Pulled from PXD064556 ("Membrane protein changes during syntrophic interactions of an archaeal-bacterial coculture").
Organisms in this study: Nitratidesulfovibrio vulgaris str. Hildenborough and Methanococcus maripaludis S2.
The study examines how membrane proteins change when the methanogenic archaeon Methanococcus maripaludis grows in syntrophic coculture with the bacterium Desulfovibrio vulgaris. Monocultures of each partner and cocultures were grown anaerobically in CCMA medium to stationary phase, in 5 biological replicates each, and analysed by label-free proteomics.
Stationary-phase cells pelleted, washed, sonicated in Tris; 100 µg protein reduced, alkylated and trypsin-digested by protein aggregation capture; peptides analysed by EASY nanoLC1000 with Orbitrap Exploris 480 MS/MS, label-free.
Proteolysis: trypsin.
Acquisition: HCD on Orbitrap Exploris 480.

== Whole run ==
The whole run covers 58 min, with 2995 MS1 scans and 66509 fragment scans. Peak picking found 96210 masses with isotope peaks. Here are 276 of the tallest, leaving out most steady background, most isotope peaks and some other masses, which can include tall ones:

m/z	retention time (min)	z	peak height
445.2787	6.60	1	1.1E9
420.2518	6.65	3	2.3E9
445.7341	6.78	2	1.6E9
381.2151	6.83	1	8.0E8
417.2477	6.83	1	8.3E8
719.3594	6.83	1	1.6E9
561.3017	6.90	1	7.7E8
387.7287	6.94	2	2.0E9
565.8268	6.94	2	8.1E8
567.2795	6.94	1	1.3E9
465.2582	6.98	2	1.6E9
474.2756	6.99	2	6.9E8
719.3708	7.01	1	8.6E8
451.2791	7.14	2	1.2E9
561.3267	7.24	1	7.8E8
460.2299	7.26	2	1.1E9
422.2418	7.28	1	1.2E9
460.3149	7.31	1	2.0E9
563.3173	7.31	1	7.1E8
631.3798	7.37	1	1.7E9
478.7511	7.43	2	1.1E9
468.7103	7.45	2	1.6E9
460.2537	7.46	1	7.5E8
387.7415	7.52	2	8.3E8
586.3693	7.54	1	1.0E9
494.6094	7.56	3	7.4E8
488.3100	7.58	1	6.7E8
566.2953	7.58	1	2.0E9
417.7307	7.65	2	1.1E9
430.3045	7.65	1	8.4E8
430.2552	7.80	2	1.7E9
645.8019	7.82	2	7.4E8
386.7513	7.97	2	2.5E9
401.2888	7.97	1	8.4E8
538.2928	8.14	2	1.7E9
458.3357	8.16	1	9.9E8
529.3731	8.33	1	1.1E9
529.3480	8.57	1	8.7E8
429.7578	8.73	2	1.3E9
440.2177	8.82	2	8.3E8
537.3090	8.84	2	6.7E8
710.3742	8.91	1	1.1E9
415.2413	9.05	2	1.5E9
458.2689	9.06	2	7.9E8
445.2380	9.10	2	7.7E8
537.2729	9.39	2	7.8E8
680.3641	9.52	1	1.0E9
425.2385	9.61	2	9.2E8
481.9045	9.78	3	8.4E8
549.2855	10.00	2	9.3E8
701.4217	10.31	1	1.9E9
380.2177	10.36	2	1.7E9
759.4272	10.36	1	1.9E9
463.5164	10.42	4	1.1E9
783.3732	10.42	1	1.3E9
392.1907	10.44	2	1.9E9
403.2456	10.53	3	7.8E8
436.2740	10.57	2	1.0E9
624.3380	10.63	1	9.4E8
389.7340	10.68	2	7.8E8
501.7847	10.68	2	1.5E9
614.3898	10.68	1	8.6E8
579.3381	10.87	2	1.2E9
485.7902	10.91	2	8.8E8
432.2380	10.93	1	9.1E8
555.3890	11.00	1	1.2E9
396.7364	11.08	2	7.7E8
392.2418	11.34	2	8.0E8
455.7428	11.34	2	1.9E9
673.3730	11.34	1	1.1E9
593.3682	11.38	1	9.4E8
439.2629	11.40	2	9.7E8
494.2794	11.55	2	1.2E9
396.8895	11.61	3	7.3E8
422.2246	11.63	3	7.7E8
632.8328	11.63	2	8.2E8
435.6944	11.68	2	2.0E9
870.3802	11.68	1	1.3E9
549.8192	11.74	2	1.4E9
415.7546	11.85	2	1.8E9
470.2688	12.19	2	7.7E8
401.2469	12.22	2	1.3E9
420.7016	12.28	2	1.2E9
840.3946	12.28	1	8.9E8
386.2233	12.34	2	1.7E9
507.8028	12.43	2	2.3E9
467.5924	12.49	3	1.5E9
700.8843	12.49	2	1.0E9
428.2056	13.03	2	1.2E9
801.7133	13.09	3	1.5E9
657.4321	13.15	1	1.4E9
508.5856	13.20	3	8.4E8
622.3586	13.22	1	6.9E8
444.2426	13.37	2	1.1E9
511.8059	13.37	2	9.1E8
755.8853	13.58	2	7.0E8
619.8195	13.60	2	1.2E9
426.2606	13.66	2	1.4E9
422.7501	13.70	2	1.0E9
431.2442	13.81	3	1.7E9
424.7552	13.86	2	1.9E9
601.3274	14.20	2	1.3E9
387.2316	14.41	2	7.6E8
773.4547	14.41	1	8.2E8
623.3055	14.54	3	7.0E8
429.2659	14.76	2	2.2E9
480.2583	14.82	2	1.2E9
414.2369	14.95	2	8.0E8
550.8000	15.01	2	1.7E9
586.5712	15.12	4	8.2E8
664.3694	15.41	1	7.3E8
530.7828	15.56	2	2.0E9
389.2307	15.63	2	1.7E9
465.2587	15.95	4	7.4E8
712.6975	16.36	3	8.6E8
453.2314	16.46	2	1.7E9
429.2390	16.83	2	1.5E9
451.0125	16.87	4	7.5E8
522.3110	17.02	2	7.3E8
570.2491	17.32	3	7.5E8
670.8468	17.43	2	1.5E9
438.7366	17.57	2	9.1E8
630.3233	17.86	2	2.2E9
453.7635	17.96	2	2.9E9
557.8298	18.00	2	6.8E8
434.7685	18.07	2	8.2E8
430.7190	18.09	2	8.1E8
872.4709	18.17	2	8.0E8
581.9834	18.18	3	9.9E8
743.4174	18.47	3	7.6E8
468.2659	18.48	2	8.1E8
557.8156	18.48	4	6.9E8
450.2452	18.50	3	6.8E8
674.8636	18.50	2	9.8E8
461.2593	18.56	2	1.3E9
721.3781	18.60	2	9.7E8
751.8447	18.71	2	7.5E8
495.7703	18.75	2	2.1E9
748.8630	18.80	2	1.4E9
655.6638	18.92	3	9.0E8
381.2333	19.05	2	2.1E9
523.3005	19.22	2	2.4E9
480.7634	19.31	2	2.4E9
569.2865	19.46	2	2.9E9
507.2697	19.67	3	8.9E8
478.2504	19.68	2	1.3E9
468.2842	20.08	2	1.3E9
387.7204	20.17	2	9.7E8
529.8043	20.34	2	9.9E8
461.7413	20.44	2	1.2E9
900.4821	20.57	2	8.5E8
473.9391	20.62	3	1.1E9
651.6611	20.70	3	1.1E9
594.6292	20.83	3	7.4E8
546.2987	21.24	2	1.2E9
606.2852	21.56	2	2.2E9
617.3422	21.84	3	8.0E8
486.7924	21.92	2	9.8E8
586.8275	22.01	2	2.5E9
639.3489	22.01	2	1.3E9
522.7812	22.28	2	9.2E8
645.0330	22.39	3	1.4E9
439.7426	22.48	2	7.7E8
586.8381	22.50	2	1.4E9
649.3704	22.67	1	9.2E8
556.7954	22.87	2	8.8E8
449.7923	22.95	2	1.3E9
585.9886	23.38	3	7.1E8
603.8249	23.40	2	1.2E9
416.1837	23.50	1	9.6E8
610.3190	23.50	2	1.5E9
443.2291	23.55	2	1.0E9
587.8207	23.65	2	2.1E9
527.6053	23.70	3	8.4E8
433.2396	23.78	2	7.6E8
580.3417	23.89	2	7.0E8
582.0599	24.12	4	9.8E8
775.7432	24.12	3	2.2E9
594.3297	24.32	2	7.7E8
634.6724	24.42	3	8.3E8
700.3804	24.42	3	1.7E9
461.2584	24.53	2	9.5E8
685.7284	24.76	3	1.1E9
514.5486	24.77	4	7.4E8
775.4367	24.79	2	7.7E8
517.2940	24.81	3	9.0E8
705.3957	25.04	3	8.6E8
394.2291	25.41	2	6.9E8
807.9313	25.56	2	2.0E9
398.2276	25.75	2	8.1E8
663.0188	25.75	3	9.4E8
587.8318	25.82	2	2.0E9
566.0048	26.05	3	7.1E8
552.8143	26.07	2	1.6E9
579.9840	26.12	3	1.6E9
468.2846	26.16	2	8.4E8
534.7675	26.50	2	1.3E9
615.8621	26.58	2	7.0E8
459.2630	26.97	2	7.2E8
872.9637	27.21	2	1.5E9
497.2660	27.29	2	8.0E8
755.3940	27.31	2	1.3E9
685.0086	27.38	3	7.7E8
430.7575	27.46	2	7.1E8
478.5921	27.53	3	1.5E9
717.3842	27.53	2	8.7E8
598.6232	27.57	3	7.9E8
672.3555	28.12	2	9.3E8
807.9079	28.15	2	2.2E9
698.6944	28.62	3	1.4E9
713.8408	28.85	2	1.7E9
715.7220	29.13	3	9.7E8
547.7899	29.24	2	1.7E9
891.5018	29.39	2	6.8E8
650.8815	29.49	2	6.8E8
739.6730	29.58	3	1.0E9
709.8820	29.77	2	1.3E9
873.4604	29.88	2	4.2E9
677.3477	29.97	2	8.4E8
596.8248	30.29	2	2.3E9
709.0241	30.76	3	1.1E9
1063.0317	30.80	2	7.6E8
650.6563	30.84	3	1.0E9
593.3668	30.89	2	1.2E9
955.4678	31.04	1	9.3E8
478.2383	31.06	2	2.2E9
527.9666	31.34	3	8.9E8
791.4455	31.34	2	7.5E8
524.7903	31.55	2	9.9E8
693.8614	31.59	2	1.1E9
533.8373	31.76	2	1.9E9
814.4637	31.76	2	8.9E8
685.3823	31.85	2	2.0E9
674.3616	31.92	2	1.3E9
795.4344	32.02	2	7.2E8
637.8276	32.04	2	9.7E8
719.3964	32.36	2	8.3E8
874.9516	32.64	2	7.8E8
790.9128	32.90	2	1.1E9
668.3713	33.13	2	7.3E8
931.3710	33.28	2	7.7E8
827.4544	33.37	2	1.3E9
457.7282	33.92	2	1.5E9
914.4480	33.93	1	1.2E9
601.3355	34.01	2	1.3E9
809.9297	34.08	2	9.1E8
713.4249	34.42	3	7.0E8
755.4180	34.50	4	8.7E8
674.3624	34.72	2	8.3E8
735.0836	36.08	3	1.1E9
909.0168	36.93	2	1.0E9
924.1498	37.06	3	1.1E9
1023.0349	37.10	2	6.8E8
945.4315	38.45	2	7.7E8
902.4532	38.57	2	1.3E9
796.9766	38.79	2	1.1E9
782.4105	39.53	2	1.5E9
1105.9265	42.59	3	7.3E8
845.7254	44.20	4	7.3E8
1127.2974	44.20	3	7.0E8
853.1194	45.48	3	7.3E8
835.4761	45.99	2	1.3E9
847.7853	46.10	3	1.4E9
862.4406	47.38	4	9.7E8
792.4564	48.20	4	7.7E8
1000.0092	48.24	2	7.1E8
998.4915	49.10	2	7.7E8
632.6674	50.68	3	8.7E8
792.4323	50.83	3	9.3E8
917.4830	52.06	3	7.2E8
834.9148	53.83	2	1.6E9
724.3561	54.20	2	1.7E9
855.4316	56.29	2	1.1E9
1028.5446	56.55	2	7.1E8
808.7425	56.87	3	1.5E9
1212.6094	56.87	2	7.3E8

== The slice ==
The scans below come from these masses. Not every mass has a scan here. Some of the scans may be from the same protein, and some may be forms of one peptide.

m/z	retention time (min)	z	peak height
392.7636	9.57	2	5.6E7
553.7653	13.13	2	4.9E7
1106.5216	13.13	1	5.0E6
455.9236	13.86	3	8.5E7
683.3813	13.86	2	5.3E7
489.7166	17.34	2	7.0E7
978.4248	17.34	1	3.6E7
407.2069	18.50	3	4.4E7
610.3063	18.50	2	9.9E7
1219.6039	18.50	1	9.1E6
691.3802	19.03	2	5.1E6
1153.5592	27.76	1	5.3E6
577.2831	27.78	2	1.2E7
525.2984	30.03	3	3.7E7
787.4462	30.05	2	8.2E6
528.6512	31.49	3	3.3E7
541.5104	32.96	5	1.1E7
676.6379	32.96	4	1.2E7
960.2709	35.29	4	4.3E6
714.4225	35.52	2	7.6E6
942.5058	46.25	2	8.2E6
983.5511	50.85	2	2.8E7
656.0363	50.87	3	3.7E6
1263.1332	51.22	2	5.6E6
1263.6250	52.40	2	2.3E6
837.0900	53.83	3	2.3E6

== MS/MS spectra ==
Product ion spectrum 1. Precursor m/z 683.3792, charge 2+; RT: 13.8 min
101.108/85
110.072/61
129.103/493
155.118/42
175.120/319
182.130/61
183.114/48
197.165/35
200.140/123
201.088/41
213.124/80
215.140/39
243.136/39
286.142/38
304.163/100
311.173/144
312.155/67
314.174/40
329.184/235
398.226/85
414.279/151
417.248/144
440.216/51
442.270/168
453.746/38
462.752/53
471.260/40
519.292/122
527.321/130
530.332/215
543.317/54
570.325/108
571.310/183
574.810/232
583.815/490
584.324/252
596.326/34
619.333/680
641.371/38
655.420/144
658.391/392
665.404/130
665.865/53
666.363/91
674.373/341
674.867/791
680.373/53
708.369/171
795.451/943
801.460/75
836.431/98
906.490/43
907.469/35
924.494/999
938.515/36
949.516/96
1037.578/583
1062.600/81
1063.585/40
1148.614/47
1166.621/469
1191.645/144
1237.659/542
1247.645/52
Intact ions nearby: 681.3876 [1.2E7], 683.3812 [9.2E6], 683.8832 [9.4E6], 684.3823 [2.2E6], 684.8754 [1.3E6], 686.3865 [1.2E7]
Interpreted peaks:
175.120	y1+
304.163	y2+
417.248	y3+
530.332	y4+
658.391	y5+
795.451	y6+
398.226	y6++
924.494	y7+
462.752	y7++
1037.578	y8+
519.292	y8++
1166.621	y9+
583.815	y9++
1237.659	y10+
619.333	y10++
200.140	b2+
329.184	b3+
442.270	b4+
571.310	b5+
708.369	b6+
836.431	b7+
949.516	b8+
1062.600	b9+
1191.645	b10+
596.326	b10++
641.371	y5-NH3+
906.490	y7-H2O+
907.469	y7-NH3+
453.746	y7-H2O++
1148.614	y9-H2O+
574.810	y9-H2O++
182.130	b2-H2O+
183.114	b2-NH3+
311.173	b3-H2O+
312.155	b3-NH3+
101.108	a1+
543.317	a5+
680.373	a6+
674.373	precursor-H2O++
674.867	precursor-NH3++
201.088	int. AE
215.140	int. EI-CO
243.136	int. EI
314.174	int. AEI
110.072	Imm-H
Best match: KAEIEHQLLER (confidence 0.50); alternatively KAELEHQLLER (confidence 0.50)
Source protein: Formylmethanofuran--tetrahydromethanopterin formyltransferase (ftr, Q6LWU5, Methanococcus maripaludis)

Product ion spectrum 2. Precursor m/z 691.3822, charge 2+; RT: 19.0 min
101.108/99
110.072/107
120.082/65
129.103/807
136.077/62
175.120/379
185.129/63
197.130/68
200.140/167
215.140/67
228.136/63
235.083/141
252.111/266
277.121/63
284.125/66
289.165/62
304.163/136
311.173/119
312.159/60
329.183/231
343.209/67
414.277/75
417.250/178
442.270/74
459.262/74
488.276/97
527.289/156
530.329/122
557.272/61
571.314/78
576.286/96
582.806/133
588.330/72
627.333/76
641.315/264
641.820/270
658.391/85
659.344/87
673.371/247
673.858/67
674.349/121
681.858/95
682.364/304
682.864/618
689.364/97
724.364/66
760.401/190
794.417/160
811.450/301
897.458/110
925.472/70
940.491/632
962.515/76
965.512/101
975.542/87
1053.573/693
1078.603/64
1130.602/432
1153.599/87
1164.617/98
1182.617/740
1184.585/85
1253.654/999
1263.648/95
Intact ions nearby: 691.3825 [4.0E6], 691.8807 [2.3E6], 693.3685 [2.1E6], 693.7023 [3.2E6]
Interpreted peaks:
175.120	y1+
304.163	y2+
417.250	y3+
530.329	y4+
658.391	y5+
811.450	y6+
940.491	y7+
1053.573	y8+
527.289	y8++
1182.617	y9+
1253.654	y10+
627.333	y10++
200.140	b2+
329.183	b3+
442.270	b4+
571.314	b5+
724.364	b6+
965.512	b8+
1078.603	b9+
794.417	y6-NH3+
1164.617	y9-H2O+
582.806	y9-H2O++
311.173	b3-H2O+
312.159	b3-NH3+
101.108	a1+
682.364	precursor-H2O++
682.864	precursor-NH3++
110.072	Imm-H
Best match: KAEIEH[Oxidation]QLLER (confidence 0.75); alternatively KAELEH[Oxidation]QLLER (confidence 0.15)
Source protein: Formylmethanofuran--tetrahydromethanopterin formyltransferase (ftr, Q6LWU5, Methanococcus maripaludis)

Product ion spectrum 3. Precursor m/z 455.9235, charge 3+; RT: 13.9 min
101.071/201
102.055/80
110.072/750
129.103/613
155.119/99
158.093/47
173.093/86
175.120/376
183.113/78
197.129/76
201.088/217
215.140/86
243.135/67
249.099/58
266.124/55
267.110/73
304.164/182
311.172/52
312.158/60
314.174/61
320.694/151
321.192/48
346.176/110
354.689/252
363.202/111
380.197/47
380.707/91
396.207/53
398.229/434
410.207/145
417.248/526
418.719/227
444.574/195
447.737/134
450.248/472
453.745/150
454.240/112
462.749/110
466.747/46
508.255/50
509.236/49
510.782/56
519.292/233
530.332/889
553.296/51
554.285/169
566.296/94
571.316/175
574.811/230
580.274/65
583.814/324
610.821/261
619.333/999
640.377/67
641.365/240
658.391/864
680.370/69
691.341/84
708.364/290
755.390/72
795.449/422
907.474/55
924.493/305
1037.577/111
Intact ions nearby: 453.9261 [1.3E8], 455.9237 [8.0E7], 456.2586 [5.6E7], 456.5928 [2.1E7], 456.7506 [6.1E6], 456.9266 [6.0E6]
Interpreted peaks:
175.120	y1+
304.164	y2+
417.248	y3+
530.332	y4+
658.391	y5+
795.449	y6+
398.229	y6++
924.493	y7+
462.749	y7++
1037.577	y8+
519.292	y8++
583.814	y9++
619.333	y10++
571.316	b5+
708.364	b6+
354.689	b6++
418.719	b7++
158.093	y1-NH3+
640.377	y5-H2O+
641.365	y5-NH3+
320.694	y5-H2O++
907.474	y7-NH3+
453.745	y7-H2O++
454.240	y7-NH3++
510.782	y8-NH3++
574.811	y9-H2O++
610.821	y10-NH3++
183.113	b2-NH3+
311.172	b3-H2O+
312.158	b3-NH3+
553.296	b5-H2O+
554.285	b5-NH3+
691.341	b6-NH3+
346.176	b6-NH3++
410.207	b7-NH3++
466.747	b8-NH3++
450.248	precursor-NH3+++
173.093	int. AE-CO
201.088	int. AE
215.140	int. EI-CO
243.135	int. EI
249.099	int. EH-H2O
266.124	int. HQ
267.110	int. EH
314.174	int. AEI
380.197	int. IEH
508.255	int. IEHQ
509.236	int. EIEH
101.071	Imm-Q
102.055	Imm-E
110.072	Imm-H
Best match: KAEIEHQLLER (confidence 0.50); alternatively KAELEHQLLER (confidence 0.50)
Source protein: Formylmethanofuran--tetrahydromethanopterin formyltransferase (ftr, Q6LWU5, Methanococcus maripaludis)

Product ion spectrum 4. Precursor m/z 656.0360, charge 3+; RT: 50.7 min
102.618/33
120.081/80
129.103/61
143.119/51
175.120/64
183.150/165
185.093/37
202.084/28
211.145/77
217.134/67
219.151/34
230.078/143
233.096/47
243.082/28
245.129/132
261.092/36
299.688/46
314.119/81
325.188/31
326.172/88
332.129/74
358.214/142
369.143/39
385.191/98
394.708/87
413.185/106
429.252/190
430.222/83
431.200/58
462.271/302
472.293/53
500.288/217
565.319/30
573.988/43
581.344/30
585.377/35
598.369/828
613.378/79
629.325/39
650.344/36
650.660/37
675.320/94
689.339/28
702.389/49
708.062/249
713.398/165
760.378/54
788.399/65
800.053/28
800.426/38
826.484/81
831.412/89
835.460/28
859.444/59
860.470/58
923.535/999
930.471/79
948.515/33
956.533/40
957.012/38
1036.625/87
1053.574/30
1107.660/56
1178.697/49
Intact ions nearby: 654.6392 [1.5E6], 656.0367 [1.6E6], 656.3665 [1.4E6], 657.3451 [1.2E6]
Interpreted peaks:
175.120	y1+
598.369	y5+
299.688	y5++
713.398	y6+
826.484	y7+
923.535	y8+
462.271	y8++
1036.625	y9+
1107.660	y10+
1178.697	y11+
261.092	b2+
332.129	b3+
431.200	b4+
675.320	b6+
788.399	b7+
859.444	b8+
930.471	b9+
581.344	y5-NH3+
243.082	b2-H2O+
314.119	b3-H2O+
413.185	b4-H2O+
233.096	a2+
183.150	int. LP-CO
211.145	int. LP
217.134	int. PF-CO
245.129	int. PF
325.188	int. PQV
326.172	int. PLD
358.214	int. PFL
429.252	int. PFLA
500.288	int. PFLAA
613.378	int. PFLAAL
120.081	Imm-F
Best match: EMAVPFLAALPLDPQVVR (confidence 0.99)
Source protein: Iron-sulfur cluster carrier protein (DVU_2330, Q729M0, Nitratidesulfovibrio vulgaris)

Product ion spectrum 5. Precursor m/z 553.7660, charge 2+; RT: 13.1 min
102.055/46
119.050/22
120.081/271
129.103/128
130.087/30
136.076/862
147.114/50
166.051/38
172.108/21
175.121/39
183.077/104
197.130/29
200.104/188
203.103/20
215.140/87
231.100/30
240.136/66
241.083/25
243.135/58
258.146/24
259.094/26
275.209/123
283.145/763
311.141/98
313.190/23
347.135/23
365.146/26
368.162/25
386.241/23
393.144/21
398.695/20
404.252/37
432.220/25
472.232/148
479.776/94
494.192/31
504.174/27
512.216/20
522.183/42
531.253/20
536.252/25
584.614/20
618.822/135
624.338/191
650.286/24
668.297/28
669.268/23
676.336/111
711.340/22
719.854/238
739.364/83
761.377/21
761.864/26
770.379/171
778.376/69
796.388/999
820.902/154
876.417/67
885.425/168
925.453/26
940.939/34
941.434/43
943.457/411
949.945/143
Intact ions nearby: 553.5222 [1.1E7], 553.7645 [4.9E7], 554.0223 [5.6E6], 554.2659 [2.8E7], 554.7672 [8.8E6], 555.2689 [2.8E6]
Interpreted peaks:
147.114	y1+
275.209	y2+
404.252	y3+
624.338	y5+
739.364	y6+
796.388	y7+
398.695	y7++
943.457	y8+
472.232	y8++
311.141	b2+
368.162	b3+
129.103	y1-H2O+
130.087	y1-NH3+
386.241	y3-H2O+
778.376	y7-H2O+
925.453	y8-H2O+
283.145	a2+
240.136	int. EK-H2O
258.146	int. EK
393.144	int. GDGY
102.055	Imm-E
120.081	Imm-F
136.076	Imm-Y
Best match: YFGDGYEKK (confidence 0.99)
Source protein: Formylmethanofuran--tetrahydromethanopterin formyltransferase (ftr, Q6LWU5, Methanococcus maripaludis)

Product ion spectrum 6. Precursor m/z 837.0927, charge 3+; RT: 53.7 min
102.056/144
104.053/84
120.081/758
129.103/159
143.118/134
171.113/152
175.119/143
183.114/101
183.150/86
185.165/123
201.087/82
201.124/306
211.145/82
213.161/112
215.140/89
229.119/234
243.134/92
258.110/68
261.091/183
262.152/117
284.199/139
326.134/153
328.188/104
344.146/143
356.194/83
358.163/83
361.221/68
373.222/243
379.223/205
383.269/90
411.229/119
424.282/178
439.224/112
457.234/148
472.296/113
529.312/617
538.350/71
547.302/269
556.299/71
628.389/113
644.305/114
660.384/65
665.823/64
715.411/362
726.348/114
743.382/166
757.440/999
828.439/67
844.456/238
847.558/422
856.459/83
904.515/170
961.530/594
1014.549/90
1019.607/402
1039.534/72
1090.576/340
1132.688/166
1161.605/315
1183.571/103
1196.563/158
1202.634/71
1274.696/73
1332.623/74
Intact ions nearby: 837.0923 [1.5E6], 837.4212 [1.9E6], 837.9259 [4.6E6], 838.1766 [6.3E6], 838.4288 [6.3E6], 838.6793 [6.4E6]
Interpreted peaks:
175.119	y1+
262.152	y2+
361.221	y3+
547.302	y4+
660.384	y5+
757.440	y6+
379.223	y6++
904.515	y7+
961.530	y8+
1090.576	y9+
1161.605	y10+
261.091	b2+
644.305	b6+
743.382	b7+
856.459	b8+
726.348	b7-NH3+
1183.571	b11-H2O+
183.150	int. PI-CO
185.165	int. VI-CO
201.087	int. AE
211.145	int. PI
213.161	int. VI
215.140	int. EL-CO
243.134	int. EL
258.110	int. AEG
358.163	int. IED
457.234	int. VIED
102.056	Imm-E
104.053	Imm-M
120.081	Imm-F
Best match: MELNGVVIEDTFAEGFPIWVSR (confidence 0.99)
Source protein: Formylmethanofuran--tetrahydromethanopterin formyltransferase (ftr, Q6LWU5, Methanococcus maripaludis)
Likely interfering peptide: AVIVYDTMWHSTEKMASAIAEGLESVGVPTR [z=4] - b2+ 171.113, b3+ 284.199, y3+ 373.222, b4+ 383.269, y5+ 529.312, y7+ 715.411, y8+ 844.456

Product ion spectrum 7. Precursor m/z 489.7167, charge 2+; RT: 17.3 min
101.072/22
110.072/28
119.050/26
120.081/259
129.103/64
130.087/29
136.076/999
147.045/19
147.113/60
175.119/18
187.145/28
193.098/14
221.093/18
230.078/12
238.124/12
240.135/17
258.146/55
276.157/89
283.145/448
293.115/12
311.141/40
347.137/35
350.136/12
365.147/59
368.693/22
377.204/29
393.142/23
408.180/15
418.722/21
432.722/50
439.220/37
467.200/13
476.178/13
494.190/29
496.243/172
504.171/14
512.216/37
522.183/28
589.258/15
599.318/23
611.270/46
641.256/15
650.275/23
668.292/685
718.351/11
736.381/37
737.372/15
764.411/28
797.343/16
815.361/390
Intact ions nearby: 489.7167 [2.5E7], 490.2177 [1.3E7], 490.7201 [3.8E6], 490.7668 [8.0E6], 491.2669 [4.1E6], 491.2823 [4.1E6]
Compared with scan 5, the neutral mass is about 128.10 Da lighter. Recurring here: that scan's b2+ and y1+. Shifted by that mass: that scan's y3+ to 276.157 (y2+ here), y5+ to 496.243 (y4+ here), y6+ to 611.270 (y5+ here), y7+ to 668.292 (y6+ here), y8+ to 815.361 (y7+ here).
Interpreted peaks:
147.113	y1+
276.157	y2+
439.220	y3+
496.243	y4+
611.270	y5+
668.292	y6+
815.361	y7+
408.180	y7++
311.141	b2+
129.103	y1-H2O+
130.087	y1-NH3+
258.146	y2-H2O+
650.275	y6-H2O+
797.343	y7-H2O+
283.145	a2+
193.098	int. GY-CO
221.093	int. GY
230.078	int. GDG
293.115	int. YE
350.136	int. GYE
393.142	int. GDGY
120.081	Imm-F
136.076	Imm-Y
Best match: YFGDGYEK (confidence 0.99)
Source protein: Formylmethanofuran--tetrahydromethanopterin formyltransferase (ftr, Q6LWU5, Methanococcus maripaludis)

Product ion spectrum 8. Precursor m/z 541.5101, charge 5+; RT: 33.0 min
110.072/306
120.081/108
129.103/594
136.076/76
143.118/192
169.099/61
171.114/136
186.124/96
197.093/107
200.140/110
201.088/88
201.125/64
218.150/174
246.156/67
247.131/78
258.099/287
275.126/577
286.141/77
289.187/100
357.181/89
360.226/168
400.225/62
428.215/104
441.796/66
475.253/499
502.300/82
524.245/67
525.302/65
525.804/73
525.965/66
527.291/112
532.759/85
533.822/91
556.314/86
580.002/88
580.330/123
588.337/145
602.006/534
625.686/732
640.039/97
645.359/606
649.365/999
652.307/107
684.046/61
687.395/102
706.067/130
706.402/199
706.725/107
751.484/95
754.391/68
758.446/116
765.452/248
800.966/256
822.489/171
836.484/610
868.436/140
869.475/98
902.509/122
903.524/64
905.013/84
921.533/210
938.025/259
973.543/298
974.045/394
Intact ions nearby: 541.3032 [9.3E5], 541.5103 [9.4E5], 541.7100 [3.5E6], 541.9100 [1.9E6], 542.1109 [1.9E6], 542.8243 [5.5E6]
Interpreted peaks:
218.150	y2+
289.187	y3+
360.226	y4+
475.253	y5+
588.337	y6+
645.359	y7+
758.446	y8+
275.126	b2+
428.215	b7++
525.965	b14+++
902.509	b16++
602.006	b16+++
938.025	b17++
625.686	b17+++
973.543	b18++
649.365	b18+++
706.067	b20+++
200.140	y2-H2O+
201.125	y2-NH3+
836.484	b15-NH3++
247.131	a2+
143.118	int. LG-CO
171.114	int. LG
286.141	int. GLD
357.181	int. GLDA
110.072	Imm-H
706.402	b20+++ isotope
974.045	b18++ isotope
Best match: HHPERPTALALRPVIDAALGLDAAKA (confidence 0.90)
Source protein: Iron-sulfur cluster carrier protein (DVU_2330, Q729M0, Nitratidesulfovibrio vulgaris)

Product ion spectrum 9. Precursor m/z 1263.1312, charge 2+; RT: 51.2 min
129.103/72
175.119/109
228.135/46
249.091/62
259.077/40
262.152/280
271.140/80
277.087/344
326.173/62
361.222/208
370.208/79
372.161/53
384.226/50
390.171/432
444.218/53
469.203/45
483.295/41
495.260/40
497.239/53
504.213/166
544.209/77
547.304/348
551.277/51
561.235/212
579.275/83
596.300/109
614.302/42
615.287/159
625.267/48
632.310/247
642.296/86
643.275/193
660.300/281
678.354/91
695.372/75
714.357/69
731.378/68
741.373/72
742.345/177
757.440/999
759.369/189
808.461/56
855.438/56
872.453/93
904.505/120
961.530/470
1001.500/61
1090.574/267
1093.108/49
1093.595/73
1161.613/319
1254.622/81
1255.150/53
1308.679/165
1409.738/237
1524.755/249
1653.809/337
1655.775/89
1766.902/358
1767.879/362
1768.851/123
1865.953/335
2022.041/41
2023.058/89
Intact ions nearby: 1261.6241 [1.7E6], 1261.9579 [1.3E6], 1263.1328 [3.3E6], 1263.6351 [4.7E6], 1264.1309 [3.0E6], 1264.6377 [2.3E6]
Relative to scan 6, this peptide measures about 15.99 Da heavier. The peaks in common include scan 6's y2+, y3+, y4+, y6+, y7+, y8+, y9+ and y10+. Moved by the same mass: scan 6's b2+ to 277.087, b6+ to 660.300, b7+ to 759.369, b8+ to 872.453.
Interpreted peaks:
175.119	y1+
262.152	y2+
361.222	y3+
547.304	y4+
757.440	y6+
904.505	y7+
961.530	y8+
1090.574	y9+
1161.613	y10+
1308.679	y11+
1409.738	y12+
1524.755	y13+
1653.809	y14+
1766.902	y15+
1865.953	y16+
2022.041	y18+
277.087	b2+
390.171	b3+
504.213	b4+
561.235	b5+
660.300	b6+
759.369	b7+
872.453	b8+
1001.500	b9+
259.077	b2-H2O+
326.173	b3-CH4SO+
372.161	b3-H2O+
497.239	b5-CH4SO+
544.209	b5-NH3+
642.296	b6-H2O+
643.275	b6-NH3+
695.372	b7-CH4SO+
741.373	b7-H2O+
742.345	b7-NH3+
808.461	b8-CH4SO+
855.438	b8-NH3+
249.091	a2+
632.310	a6+
731.378	a7+
1254.622	precursor-NH3++
228.135	int. LN
271.140	int. NGV
370.208	int. NGVV
384.226	int. LNGV
2023.058	y18+ isotope
Best match: M[Oxidation]ELNGVVIEDTFAEGFPIWVSR (confidence 0.99)
Source protein: Formylmethanofuran--tetrahydromethanopterin formyltransferase (ftr, Q6LWU5, Methanococcus maripaludis)

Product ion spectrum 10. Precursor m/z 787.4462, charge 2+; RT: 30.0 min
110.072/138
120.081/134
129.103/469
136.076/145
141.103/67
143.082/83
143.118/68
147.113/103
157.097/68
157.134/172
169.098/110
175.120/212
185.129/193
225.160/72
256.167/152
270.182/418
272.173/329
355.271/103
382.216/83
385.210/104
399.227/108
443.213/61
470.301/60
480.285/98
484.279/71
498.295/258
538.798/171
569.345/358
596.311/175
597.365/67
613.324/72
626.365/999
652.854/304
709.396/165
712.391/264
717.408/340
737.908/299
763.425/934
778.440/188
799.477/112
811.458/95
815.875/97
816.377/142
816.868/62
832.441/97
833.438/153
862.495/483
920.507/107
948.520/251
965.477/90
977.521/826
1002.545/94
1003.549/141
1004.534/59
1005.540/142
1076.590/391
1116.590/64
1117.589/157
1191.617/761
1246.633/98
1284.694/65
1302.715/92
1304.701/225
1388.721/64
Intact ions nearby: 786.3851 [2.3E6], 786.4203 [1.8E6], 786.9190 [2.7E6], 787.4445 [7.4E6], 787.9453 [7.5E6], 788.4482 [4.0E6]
Interpreted peaks:
175.120	y1+
272.173	y2+
569.345	y5+
626.365	y6+
763.425	y7+
382.216	y7++
862.495	y8+
977.521	y9+
1076.590	y10+
538.798	y10++
1191.617	y11+
596.311	y11++
1304.701	y12+
652.854	y12++
709.396	y13++
737.908	y14++
157.097	b2+
270.182	b3+
498.295	b5+
597.365	b6+
712.391	b7+
811.458	b8+
948.520	b9+
1005.540	b10+
1302.715	b13+
480.285	b5-H2O+
1284.694	b13-H2O+
129.103	a2+
470.301	a5+
778.440	precursor-H2O++
399.227	int. GLLD
443.213	int. LDVD
110.072	Imm-H
Best match: VGLLDVDVHGPSIPR (confidence 0.99)
Source protein: Iron-sulfur cluster carrier protein (DVU_2330, Q729M0, Nitratidesulfovibrio vulgaris)
Likely interfering peptide: AIAAENGLDPQAFVR [z=2] - b2+ 185.129, b3+ 256.167, y6+ 717.408, y7+ 832.441, y9+ 1002.545, y10+ 1116.590

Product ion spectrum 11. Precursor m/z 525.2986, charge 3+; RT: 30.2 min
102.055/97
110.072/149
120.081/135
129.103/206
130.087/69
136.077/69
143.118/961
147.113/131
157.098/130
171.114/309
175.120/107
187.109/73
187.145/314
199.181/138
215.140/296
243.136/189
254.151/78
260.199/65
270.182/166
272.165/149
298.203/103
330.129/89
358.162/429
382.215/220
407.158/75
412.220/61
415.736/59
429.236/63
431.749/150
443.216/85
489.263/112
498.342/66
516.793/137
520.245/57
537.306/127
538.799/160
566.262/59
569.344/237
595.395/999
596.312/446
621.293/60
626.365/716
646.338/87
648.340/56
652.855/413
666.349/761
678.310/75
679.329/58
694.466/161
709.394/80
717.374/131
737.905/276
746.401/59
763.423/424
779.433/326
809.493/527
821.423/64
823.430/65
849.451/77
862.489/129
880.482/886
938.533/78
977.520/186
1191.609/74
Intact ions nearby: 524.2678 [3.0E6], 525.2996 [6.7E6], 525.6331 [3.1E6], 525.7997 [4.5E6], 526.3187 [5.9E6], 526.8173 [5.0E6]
The same neutral mass as scan 10, in a different charge state and at about the same time. Shared peaks include that scan's y8+, y9+, y10++, y11+, y11++, y12++, y13++ and y14++.
Interpreted peaks:
175.120	y1+
569.344	y5+
626.365	y6+
763.423	y7+
382.215	y7++
862.489	y8+
431.749	y8++
977.520	y9+
489.263	y9++
538.799	y10++
1191.609	y11+
596.312	y11++
652.855	y12++
709.394	y13++
737.905	y14++
157.098	b2+
270.182	b3+
746.401	y7-NH3+
129.103	a2+
330.129	int. DVD
443.216	int. LDVD
110.072	Imm-H
Best match: VGLLDVDVHGPSIPR (confidence 0.99)
Source protein: Iron-sulfur cluster carrier protein (DVU_2330, Q729M0, Nitratidesulfovibrio vulgaris)

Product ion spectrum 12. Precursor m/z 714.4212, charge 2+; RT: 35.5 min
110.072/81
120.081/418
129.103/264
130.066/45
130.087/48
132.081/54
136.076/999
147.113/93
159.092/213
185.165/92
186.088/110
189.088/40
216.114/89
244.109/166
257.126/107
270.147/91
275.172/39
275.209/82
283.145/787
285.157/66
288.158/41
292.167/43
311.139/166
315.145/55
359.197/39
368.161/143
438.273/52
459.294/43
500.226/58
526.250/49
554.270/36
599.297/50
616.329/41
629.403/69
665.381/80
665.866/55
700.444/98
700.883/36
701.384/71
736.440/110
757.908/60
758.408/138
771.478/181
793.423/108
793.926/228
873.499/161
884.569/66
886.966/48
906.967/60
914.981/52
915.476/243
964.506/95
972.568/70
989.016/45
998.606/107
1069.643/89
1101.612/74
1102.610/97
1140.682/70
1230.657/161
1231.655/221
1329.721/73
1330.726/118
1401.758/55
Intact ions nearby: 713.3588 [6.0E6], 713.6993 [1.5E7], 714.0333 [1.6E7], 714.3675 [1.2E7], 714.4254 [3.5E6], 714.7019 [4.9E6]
Interpreted peaks:
147.113	y1+
275.172	y3+
459.294	y5+
629.403	y7+
700.444	y8+
771.478	y9+
884.569	y10+
998.606	y11+
1069.643	y12+
1140.682	y13+
189.088	b2+
288.158	b3+
359.197	b4+
129.103	y1-H2O+
130.087	y1-NH3+
270.147	b3-H2O+
Best match: STVAANLAAGLALAGK (confidence 0.90)
Source protein: Iron-sulfur cluster carrier protein (DVU_2330, Q729M0, Nitratidesulfovibrio vulgaris)
Likely interfering peptide: YFGWANAVEEVHANLYKK [z=3] - y2+ 275.209, b2+ 311.139, b3+ 368.161, y3+ 438.273, y6+ 736.440, y7+ 873.499, y8+ 972.568, y9+ 1101.612, y10+ 1230.657, y11+ 1329.721

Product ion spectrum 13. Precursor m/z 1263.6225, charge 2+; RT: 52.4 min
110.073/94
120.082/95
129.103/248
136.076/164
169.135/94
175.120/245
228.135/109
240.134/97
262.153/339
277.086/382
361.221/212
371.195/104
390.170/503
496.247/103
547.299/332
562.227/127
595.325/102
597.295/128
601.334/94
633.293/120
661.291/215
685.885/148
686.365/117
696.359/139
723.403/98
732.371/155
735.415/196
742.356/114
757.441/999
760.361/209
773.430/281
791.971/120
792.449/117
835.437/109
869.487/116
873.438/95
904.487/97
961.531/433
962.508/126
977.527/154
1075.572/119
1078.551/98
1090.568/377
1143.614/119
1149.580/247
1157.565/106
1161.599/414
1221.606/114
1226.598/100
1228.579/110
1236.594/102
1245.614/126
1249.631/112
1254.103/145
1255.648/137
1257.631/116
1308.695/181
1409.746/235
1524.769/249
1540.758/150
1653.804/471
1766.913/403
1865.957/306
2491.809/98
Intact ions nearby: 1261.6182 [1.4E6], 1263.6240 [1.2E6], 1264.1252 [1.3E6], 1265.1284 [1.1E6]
Against scan 9, the neutral mass is about 0.98 Da heavier. The peaks in common include that scan's y9+, y10+, y11+, y12+, y13+, y14+, y15+ and y16+. Moved by the same mass: scan 9's b5+ to 562.227, b6+ to 661.291, b7+ to 760.361, b8+ to 873.438.
Interpreted peaks:
175.120	y1+
262.153	y2+
361.221	y3+
547.299	y4+
757.441	y6+
904.487	y7+
961.531	y8+
1090.568	y9+
1161.599	y10+
1308.695	y11+
1409.746	y12+
1524.769	y13+
1653.804	y14+
1766.913	y15+
1865.957	y16+
277.086	b2+
390.170	b3+
562.227	b5+
661.291	b6+
760.361	b7+
873.438	b8+
1143.614	y10-H2O+
696.359	y12-H2O++
597.295	b6-CH4SO+
742.356	b7-H2O+
633.293	a6+
371.195	int. N[Deamidated]GVV
120.082	Imm-F
Best match: M[Oxidation]ELN[Deamidated]GVVIEDTFAEGFPIWVSR (confidence 0.95)
Source protein: Formylmethanofuran--tetrahydromethanopterin formyltransferase (ftr, Q6LWU5, Methanococcus maripaludis)

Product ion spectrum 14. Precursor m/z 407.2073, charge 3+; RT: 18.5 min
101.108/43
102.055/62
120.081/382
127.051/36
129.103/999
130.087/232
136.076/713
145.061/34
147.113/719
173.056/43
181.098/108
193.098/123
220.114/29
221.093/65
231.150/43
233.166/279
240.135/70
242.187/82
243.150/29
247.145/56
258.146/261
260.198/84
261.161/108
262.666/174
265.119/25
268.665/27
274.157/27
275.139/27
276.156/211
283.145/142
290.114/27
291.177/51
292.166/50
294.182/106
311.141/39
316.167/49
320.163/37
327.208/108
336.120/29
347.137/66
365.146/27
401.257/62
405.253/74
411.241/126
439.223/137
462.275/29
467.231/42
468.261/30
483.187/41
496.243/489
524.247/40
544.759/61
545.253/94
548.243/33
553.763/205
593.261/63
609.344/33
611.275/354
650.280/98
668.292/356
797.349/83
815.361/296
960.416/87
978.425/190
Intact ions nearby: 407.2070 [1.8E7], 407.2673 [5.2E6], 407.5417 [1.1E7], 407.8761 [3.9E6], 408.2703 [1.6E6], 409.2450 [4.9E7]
Compared with scan 7, the neutral mass is about 241.18 Da heavier. Shared peaks include that scan's y1+, y2+, y3+, y4+, y5+, y6+ and y7+.
Interpreted peaks:
147.113	y1+
276.156	y2+
439.223	y3+
220.114	y3++
496.243	y4+
611.275	y5+
668.292	y6+
815.361	y7+
978.425	y8+
553.763	y9++
242.187	b2+
405.253	b3+
609.344	b5+
129.103	y1-H2O+
130.087	y1-NH3+
258.146	y2-H2O+
593.261	y5-H2O+
650.280	y6-H2O+
797.349	y7-H2O+
960.416	y8-H2O+
544.759	y9-H2O++
545.253	y9-NH3++
145.061	int. GD-CO
173.056	int. GD
193.098	int. GY-CO
221.093	int. GY
283.145	int. YF-CO
292.166	int. KY
311.141	int. YF
336.120	int. DGY
483.187	int. YFGD
101.108	Imm-K
102.055	Imm-E
120.081	Imm-F
136.076	Imm-Y
Best match: LKYFGDGYEK (confidence 0.99)
Source protein: Formylmethanofuran--tetrahydromethanopterin formyltransferase (ftr, Q6LWU5, Methanococcus maripaludis)

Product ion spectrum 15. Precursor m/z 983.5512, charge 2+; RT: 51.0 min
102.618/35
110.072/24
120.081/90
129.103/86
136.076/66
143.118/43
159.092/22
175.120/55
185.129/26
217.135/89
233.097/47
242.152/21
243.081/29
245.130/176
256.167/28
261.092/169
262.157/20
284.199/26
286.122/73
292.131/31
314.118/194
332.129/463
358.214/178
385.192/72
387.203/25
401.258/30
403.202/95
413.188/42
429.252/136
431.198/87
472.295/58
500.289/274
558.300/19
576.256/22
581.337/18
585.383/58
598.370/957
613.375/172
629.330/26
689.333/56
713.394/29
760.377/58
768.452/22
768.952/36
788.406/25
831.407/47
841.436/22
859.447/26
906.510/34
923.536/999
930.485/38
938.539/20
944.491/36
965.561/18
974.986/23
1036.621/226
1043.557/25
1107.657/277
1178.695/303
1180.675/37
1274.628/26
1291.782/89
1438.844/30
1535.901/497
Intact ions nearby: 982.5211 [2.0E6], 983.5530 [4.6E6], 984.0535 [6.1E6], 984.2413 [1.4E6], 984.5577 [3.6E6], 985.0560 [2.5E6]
The same neutral mass as scan 4, at another charge and at about the same time. Shared peaks include scan 4's b9+, y1+, y5+, y6+, y8+, y9+, y10+ and y11+.
Interpreted peaks:
175.120	y1+
598.370	y5+
713.394	y6+
923.536	y8+
1036.621	y9+
1107.657	y10+
1178.695	y11+
1291.782	y12+
1438.844	y13+
1535.901	y14+
768.452	y14++
261.092	b2+
332.129	b3+
431.198	b4+
788.406	b7+
859.447	b8+
930.485	b9+
1043.557	b10+
581.337	y5-NH3+
906.510	y8-NH3+
243.081	b2-H2O+
314.118	b3-H2O+
413.188	b4-H2O+
841.436	b8-H2O+
233.097	a2+
403.202	a4+
185.129	int. LA
217.135	int. PF-CO
245.130	int. PF
256.167	int. LAA
358.214	int. PFL
429.252	int. PFLA
500.289	int. PFLAA
613.375	int. PFLAAL
120.081	Imm-F
768.952	y14++ isotope
Best match: EMAVPFLAALPLDPQVVR (confidence 0.99)
Source protein: Iron-sulfur cluster carrier protein (DVU_2330, Q729M0, Nitratidesulfovibrio vulgaris)

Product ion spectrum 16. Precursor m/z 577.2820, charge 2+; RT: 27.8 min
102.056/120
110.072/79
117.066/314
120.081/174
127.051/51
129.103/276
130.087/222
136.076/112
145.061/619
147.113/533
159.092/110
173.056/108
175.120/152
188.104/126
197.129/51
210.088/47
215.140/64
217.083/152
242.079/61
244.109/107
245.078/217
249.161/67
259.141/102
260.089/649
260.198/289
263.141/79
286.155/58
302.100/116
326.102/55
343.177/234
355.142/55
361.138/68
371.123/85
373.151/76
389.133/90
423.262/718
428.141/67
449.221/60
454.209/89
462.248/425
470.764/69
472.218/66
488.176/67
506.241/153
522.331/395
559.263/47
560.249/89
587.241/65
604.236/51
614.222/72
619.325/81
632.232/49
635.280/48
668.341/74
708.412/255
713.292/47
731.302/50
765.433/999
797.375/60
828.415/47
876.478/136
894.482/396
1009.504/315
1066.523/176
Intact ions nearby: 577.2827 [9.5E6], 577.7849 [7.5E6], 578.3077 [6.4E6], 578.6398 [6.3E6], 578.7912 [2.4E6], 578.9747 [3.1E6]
Interpreted peaks:
147.113	y1+
260.198	y2+
423.262	y3+
522.331	y4+
708.412	y5+
765.433	y6+
894.482	y7+
1009.504	y8+
1066.523	y9+
145.061	b2+
260.089	b3+
389.133	b4+
632.232	b6+
731.302	b7+
129.103	y1-H2O+
130.087	y1-NH3+
127.051	b2-H2O+
242.079	b3-H2O+
371.123	b4-H2O+
428.141	b5-H2O+
614.222	b6-H2O+
713.292	b7-H2O+
117.066	a2+
361.138	a4+
604.236	a6+
173.056	int. GD
217.083	int. DE-CO
244.109	int. GW
245.078	int. DE
263.141	int. VY
286.155	int. WV
302.100	int. GDE
343.177	int. GWV
355.142	int. EGW-H2O
373.151	int. EGW
449.221	int. WVY
472.218	int. EGWV
488.176	int. DEGW
506.241	int. GWVY
102.056	Imm-E
136.076	Imm-Y
159.092	Imm-W
Best match: SGDEGWVYIK (confidence 0.99)
Source protein: Iron-sulfur cluster carrier protein (DVU_2330, Q729M0, Nitratidesulfovibrio vulgaris)

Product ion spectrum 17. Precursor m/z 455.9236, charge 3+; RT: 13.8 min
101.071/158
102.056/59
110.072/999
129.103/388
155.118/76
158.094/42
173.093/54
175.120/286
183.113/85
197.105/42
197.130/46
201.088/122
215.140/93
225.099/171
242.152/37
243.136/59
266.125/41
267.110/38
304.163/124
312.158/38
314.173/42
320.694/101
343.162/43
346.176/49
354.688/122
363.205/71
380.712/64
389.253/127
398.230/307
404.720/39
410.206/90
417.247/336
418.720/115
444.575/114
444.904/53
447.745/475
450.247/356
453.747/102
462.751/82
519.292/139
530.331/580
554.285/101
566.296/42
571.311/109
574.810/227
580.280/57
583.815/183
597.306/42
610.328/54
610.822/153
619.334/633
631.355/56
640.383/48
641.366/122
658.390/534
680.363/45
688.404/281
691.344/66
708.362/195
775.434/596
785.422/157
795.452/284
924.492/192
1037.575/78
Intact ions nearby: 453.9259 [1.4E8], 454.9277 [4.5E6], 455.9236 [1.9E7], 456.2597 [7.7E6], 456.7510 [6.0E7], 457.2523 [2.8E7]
Interpreted peaks:
175.120	y1+
304.163	y2+
417.247	y3+
530.331	y4+
658.390	y5+
795.452	y6+
398.230	y6++
924.492	y7+
462.751	y7++
1037.575	y8+
519.292	y8++
583.815	y9++
619.334	y10++
571.311	b5+
354.688	b6++
418.720	b7++
158.094	y1-NH3+
640.383	y5-H2O+
641.366	y5-NH3+
320.694	y5-H2O++
453.747	y7-H2O++
574.810	y9-H2O++
610.328	y10-H2O++
610.822	y10-NH3++
183.113	b2-NH3+
312.158	b3-NH3+
554.285	b5-NH3+
691.344	b6-NH3+
346.176	b6-NH3++
410.206	b7-NH3++
450.247	precursor-NH3+++
173.093	int. AE-CO
201.088	int. AE
215.140	int. EI-CO
242.152	int. QL
243.136	int. EI
266.125	int. HQ
267.110	int. EH
314.173	int. AEI
101.071	Imm-Q
102.056	Imm-E
110.072	Imm-H
Best match: KAEIEHQLLER (confidence 0.50); alternatively KAELEHQLLER (confidence 0.50)
Source protein: Formylmethanofuran--tetrahydromethanopterin formyltransferase (ftr, Q6LWU5, Methanococcus maripaludis)

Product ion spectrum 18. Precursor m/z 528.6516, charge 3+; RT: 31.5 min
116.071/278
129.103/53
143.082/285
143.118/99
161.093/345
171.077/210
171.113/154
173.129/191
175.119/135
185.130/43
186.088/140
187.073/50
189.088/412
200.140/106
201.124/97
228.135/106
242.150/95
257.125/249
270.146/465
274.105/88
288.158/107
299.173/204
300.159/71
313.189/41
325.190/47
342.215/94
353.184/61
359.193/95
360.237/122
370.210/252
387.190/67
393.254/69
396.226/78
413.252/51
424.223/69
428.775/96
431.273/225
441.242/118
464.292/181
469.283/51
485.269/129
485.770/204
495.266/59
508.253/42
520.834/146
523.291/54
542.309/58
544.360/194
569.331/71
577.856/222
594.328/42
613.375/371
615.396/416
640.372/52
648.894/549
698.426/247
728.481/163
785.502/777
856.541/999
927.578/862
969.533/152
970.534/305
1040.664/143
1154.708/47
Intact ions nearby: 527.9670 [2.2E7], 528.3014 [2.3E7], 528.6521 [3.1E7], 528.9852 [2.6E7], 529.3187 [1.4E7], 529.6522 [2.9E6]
Compared with scan 12, the neutral mass is about 156.11 Da heavier. Recurring here: that scan's b2+, b3+ and b4+. Shifted by that mass: scan 12's y3+ to 431.273 (y4+ here), y5+ to 615.396 (y6+ here), y7+ to 785.502 (y8+ here), y8+ to 856.541 (y9+ here), y9+ to 927.578 (y10+ here).
Interpreted peaks:
175.119	y1+
360.237	y3+
431.273	y4+
544.360	y5+
615.396	y6+
728.481	y7+
785.502	y8+
393.254	y8++
856.541	y9+
428.775	y9++
927.578	y10+
464.292	y10++
1040.664	y11+
520.834	y11++
1154.708	y12+
577.856	y12++
613.375	y13++
648.894	y14++
698.426	y15++
189.088	b2+
288.158	b3+
359.193	b4+
969.533	b11+
640.372	y14-NH3++
171.077	b2-H2O+
270.146	b3-H2O+
161.093	a2+
143.082	int. AA
143.118	int. VA-CO
171.113	int. VA
173.129	int. TV-CO
185.130	int. LA
186.088	int. AN
200.140	int. NL-CO
201.124	int. TV
228.135	int. NL
242.150	int. VAA
257.125	int. AAN
299.173	int. ANL
313.189	int. LAAG
370.210	int. AANL
Best match: STVAANLAAGLALAGKR (confidence 0.99)
Source protein: Iron-sulfur cluster carrier protein (DVU_2330, Q729M0, Nitratidesulfovibrio vulgaris)

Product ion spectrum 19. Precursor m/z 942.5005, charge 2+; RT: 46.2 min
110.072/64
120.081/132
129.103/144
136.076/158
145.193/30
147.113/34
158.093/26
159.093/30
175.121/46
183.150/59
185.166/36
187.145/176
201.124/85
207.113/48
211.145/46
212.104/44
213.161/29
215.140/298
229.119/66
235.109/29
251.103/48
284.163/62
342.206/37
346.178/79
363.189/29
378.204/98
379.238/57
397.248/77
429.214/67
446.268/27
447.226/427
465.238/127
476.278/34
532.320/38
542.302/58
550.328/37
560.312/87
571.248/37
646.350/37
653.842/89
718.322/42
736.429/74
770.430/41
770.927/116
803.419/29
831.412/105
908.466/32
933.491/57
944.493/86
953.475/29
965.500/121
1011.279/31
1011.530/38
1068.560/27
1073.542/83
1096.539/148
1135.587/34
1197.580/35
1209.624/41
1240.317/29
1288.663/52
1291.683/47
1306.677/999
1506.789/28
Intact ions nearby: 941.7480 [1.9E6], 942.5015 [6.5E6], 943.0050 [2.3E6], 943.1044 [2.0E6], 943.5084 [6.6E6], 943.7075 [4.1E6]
Interpreted peaks:
147.113	y1+
363.189	y3+
476.278	y4+
736.429	y6+
965.500	y9+
1096.539	y10+
1209.624	y11+
1306.677	y12+
653.842	y12++
1506.789	y14+
215.140	b2+
378.204	b3+
465.238	b4+
129.103	y1-H2O+
1288.663	y12-H2O+
447.226	b4-H2O+
560.312	b5-H2O+
187.145	a2+
933.491	precursor-H2O++
183.150	int. IP-CO
201.124	int. SI
211.145	int. IP
251.103	int. YS
120.081	Imm-F
136.076	Imm-Y
Best match: TLYSIPIMGGDFLIESK (confidence 0.99)
Source protein: Formylmethanofuran--tetrahydromethanopterin formyltransferase (ftr, Q6LWU5, Methanococcus maripaludis)

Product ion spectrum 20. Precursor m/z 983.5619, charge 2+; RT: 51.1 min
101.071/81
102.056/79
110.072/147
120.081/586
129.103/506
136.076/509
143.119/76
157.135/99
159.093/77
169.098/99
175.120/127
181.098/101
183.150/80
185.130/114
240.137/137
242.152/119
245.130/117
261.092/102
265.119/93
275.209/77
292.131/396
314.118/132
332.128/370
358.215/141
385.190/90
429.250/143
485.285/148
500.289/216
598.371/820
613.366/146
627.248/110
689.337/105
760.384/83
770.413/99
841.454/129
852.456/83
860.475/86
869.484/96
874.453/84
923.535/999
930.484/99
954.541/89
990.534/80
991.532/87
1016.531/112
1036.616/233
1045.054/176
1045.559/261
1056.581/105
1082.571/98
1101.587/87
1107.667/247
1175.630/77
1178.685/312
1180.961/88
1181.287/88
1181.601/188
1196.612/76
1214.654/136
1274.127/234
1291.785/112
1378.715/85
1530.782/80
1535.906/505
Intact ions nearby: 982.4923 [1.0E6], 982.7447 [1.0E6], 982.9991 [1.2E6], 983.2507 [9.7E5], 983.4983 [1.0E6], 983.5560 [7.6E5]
Same precursor as scan 15 and at about the same time. The peaks in common include that scan's y1+, y5+, y8+, y9+, y10+, y11+, y12+ and y14+.
Interpreted peaks:
175.120	y1+
598.371	y5+
923.535	y8+
1036.616	y9+
1107.667	y10+
1178.685	y11+
1291.785	y12+
1535.906	y14+
261.092	b2+
332.128	b3+
930.484	b9+
314.118	b3-H2O+
102.056	a1+
157.135	int. LA-CO
185.130	int. LA
245.130	int. PF
358.215	int. PFL
429.250	int. PFLA
500.289	int. PFLAA
101.071	Imm-Q
120.081	Imm-F
Best match: EMAVPFLAALPLDPQVVR (confidence 0.90)
Source protein: Iron-sulfur cluster carrier protein (DVU_2330, Q729M0, Nitratidesulfovibrio vulgaris)

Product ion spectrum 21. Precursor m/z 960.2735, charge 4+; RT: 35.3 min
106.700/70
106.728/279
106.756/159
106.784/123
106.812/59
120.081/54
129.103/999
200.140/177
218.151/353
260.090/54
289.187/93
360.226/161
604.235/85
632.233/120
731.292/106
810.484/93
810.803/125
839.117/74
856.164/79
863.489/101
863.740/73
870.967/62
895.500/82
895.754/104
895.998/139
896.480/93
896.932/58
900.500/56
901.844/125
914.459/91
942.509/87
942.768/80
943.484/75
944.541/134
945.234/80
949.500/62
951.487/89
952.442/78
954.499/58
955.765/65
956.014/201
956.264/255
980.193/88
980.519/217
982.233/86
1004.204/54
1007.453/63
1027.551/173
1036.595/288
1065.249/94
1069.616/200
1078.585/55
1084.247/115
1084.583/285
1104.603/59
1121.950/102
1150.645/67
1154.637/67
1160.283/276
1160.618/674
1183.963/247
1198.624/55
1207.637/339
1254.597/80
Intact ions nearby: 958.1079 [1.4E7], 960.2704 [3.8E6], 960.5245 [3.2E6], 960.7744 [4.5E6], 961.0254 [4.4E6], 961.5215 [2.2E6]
Relative to scan 8, this peptide measures about 1134.55 Da heavier. Recurring here: that scan's y2+, y3+ and y4+. Shifted by that mass, divided by the ion's charge: that scan's b16+++ to 980.193 (b26+++ here), b18+++ to 1027.551 (b28+++ here), b20+++ to 1084.247 (b30+++ here).
Interpreted peaks:
218.151	y2+
289.187	y3+
360.226	y4+
900.500	y10+
856.164	y25+++
901.844	y26+++
944.541	y27+++
982.233	y28+++
1036.595	y29+++
1069.616	y30+++
1150.645	y32+++
895.500	y33++++
260.090	b3+
632.233	b6+
731.292	b7+
1007.453	b9+
980.193	b26+++
1027.551	b28+++
1065.249	b29+++
1084.247	b30+++
1121.950	b31+++
1160.283	b32+++
1183.963	b33+++
1207.637	b34+++
200.140	y2-H2O+
1254.597	b11-H2O+
604.235	a6+
955.765	precursor-H2O++++
956.014	precursor-NH3++++
895.754	y33++++ isotope
895.998	y33++++ 2nd isotope
956.264	precursor-NH3++++ isotope
1084.583	b30+++ isotope
1160.618	b32+++ isotope
Best match: SGDEGWVYIKHHPERPTALALRPVIDAALGLDAAKA (confidence 0.90)
Source protein: Iron-sulfur cluster carrier protein (DVU_2330, Q729M0, Nitratidesulfovibrio vulgaris)

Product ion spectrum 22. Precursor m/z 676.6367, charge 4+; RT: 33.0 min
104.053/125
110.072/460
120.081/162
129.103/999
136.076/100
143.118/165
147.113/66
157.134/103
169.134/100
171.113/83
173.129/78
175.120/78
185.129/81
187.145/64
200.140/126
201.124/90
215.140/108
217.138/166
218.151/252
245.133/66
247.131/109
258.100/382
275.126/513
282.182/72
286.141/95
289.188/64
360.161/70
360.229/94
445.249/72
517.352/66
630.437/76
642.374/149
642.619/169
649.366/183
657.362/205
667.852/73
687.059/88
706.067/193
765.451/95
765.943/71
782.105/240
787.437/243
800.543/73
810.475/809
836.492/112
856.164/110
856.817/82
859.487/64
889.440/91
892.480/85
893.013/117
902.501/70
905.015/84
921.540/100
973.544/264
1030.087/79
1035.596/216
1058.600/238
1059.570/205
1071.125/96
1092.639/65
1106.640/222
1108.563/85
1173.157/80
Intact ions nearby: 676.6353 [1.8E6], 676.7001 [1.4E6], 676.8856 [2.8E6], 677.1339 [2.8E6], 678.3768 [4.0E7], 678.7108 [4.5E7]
Same neutral mass as scan 8, in a different charge state and at about the same time. Shared peaks include scan 8's b2+, b16++, b18++, b18+++, b20+++, y2+, y3+ and y4+.
Interpreted peaks:
218.151	y2+
289.188	y3+
360.229	y4+
810.475	y24+++
856.164	y25+++
642.374	y25++++
275.126	b2+
902.501	b16++
973.544	b18++
649.366	b18+++
1030.087	b19++
687.059	b19+++
1058.600	b20++
706.067	b20+++
782.105	b22+++
200.140	y2-H2O+
201.124	y2-NH3+
247.131	a2+
143.118	int. LG-CO
157.134	int. AL-CO
171.113	int. LG
185.129	int. AL
286.141	int. GLD
110.072	Imm-H
642.619	y25++++ isotope
Best match: HHPERPTALALRPVIDAALGLDAAKA (confidence 0.90)
Source protein: Iron-sulfur cluster carrier protein (DVU_2330, Q729M0, Nitratidesulfovibrio vulgaris)

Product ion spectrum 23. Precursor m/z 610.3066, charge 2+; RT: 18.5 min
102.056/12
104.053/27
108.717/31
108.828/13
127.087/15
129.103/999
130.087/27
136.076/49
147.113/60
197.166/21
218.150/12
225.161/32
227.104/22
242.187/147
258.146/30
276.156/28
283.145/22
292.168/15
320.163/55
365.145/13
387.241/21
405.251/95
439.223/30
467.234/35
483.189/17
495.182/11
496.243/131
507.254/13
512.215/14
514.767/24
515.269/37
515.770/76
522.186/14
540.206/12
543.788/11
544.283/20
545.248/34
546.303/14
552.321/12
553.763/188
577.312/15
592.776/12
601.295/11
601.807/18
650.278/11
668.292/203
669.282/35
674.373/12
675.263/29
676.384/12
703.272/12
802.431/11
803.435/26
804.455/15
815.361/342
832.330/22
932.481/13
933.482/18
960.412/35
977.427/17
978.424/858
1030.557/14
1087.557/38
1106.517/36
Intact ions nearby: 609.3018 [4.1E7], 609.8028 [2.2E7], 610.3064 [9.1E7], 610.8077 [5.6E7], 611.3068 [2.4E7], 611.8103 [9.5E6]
The same neutral mass as scan 14, at another charge and at about the same time. Shared peaks include that scan's y1+, y2+, y3+, y4+, y6+, y7+, y8+ and y9++.
Interpreted peaks:
147.113	y1+
276.156	y2+
439.223	y3+
496.243	y4+
668.292	y6+
815.361	y7+
978.424	y8+
1106.517	y9+
553.763	y9++
242.187	b2+
405.251	b3+
552.321	b4+
129.103	y1-H2O+
130.087	y1-NH3+
258.146	y2-H2O+
650.278	y6-H2O+
960.412	y8-H2O+
545.248	y9-NH3++
225.161	b2-NH3+
387.241	b3-H2O+
601.295	precursor-H2O++
292.168	int. KY
483.189	int. YFGD
102.056	Imm-E
136.076	Imm-Y
Best match: LKYFGDGYEK (confidence 0.99)
Source protein: Formylmethanofuran--tetrahydromethanopterin formyltransferase (ftr, Q6LWU5, Methanococcus maripaludis)

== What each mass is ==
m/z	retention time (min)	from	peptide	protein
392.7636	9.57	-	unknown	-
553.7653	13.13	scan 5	YFGDGYEKK	ftr
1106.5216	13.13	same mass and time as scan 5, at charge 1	YFGDGYEKK	ftr
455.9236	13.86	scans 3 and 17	KAEIEHQLLER (I or L uncertain)	ftr
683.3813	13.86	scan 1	KAEIEHQLLER (I or L uncertain)	ftr
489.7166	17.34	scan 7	YFGDGYEK	ftr
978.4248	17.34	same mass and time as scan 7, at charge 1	YFGDGYEK	ftr
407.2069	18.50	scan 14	LKYFGDGYEK	ftr
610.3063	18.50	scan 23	LKYFGDGYEK	ftr
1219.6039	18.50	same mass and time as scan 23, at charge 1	LKYFGDGYEK	ftr
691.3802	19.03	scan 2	KAEIEH[Oxidation]QLLER (I or L uncertain)	ftr
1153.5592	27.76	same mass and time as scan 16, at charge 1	SGDEGWVYIK	Iron-sulfur cluster carrier protein (Q729M0)
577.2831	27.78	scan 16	SGDEGWVYIK	Iron-sulfur cluster carrier protein (Q729M0)
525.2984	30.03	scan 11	VGLLDVDVHGPSIPR	Iron-sulfur cluster carrier protein (Q729M0)
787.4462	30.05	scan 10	VGLLDVDVHGPSIPR	Iron-sulfur cluster carrier protein (Q729M0)
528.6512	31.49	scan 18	STVAANLAAGLALAGKR	Iron-sulfur cluster carrier protein (Q729M0)
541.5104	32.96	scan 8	HHPERPTALALRPVIDAALGLDAAKA	Iron-sulfur cluster carrier protein (Q729M0)
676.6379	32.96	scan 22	HHPERPTALALRPVIDAALGLDAAKA	Iron-sulfur cluster carrier protein (Q729M0)
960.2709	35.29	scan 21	SGDEGWVYIKHHPERPTALALRPVIDAALGLDAAKA	Iron-sulfur cluster carrier protein (Q729M0)
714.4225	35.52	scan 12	STVAANLAAGLALAGK	Iron-sulfur cluster carrier protein (Q729M0)
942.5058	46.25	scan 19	TLYSIPIMGGDFLIESK	ftr
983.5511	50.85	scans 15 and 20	EMAVPFLAALPLDPQVVR	Iron-sulfur cluster carrier protein (Q729M0)
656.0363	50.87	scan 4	EMAVPFLAALPLDPQVVR	Iron-sulfur cluster carrier protein (Q729M0)
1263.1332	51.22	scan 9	M[Oxidation]ELNGVVIEDTFAEGFPIWVSR	ftr
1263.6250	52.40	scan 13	M[Oxidation]ELN[Deamidated]GVVIEDTFAEGFPIWVSR	ftr
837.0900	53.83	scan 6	MELNGVVIEDTFAEGFPIWVSR	ftr

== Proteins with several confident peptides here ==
- Scans 1, 2, 3, 5, 6, 7, 9, 13, 14, 17, 19 and 23: 6 peptides of Formylmethanofuran--tetrahydromethanopterin formyltransferase (ftr, Q6LWU5, Methanococcus maripaludis). These scans cover residues 1-22, 81-91, 122-132 and 141-157 of its 302 residues.
- Scans 4, 8, 10, 11, 12, 15, 16, 18, 20, 21 and 22: 7 peptides of Iron-sulfur cluster carrier protein (DVU_2330, Q729M0, Nitratidesulfovibrio vulgaris). These scans cover residues 56-87 and 240-293 of its 293 residues.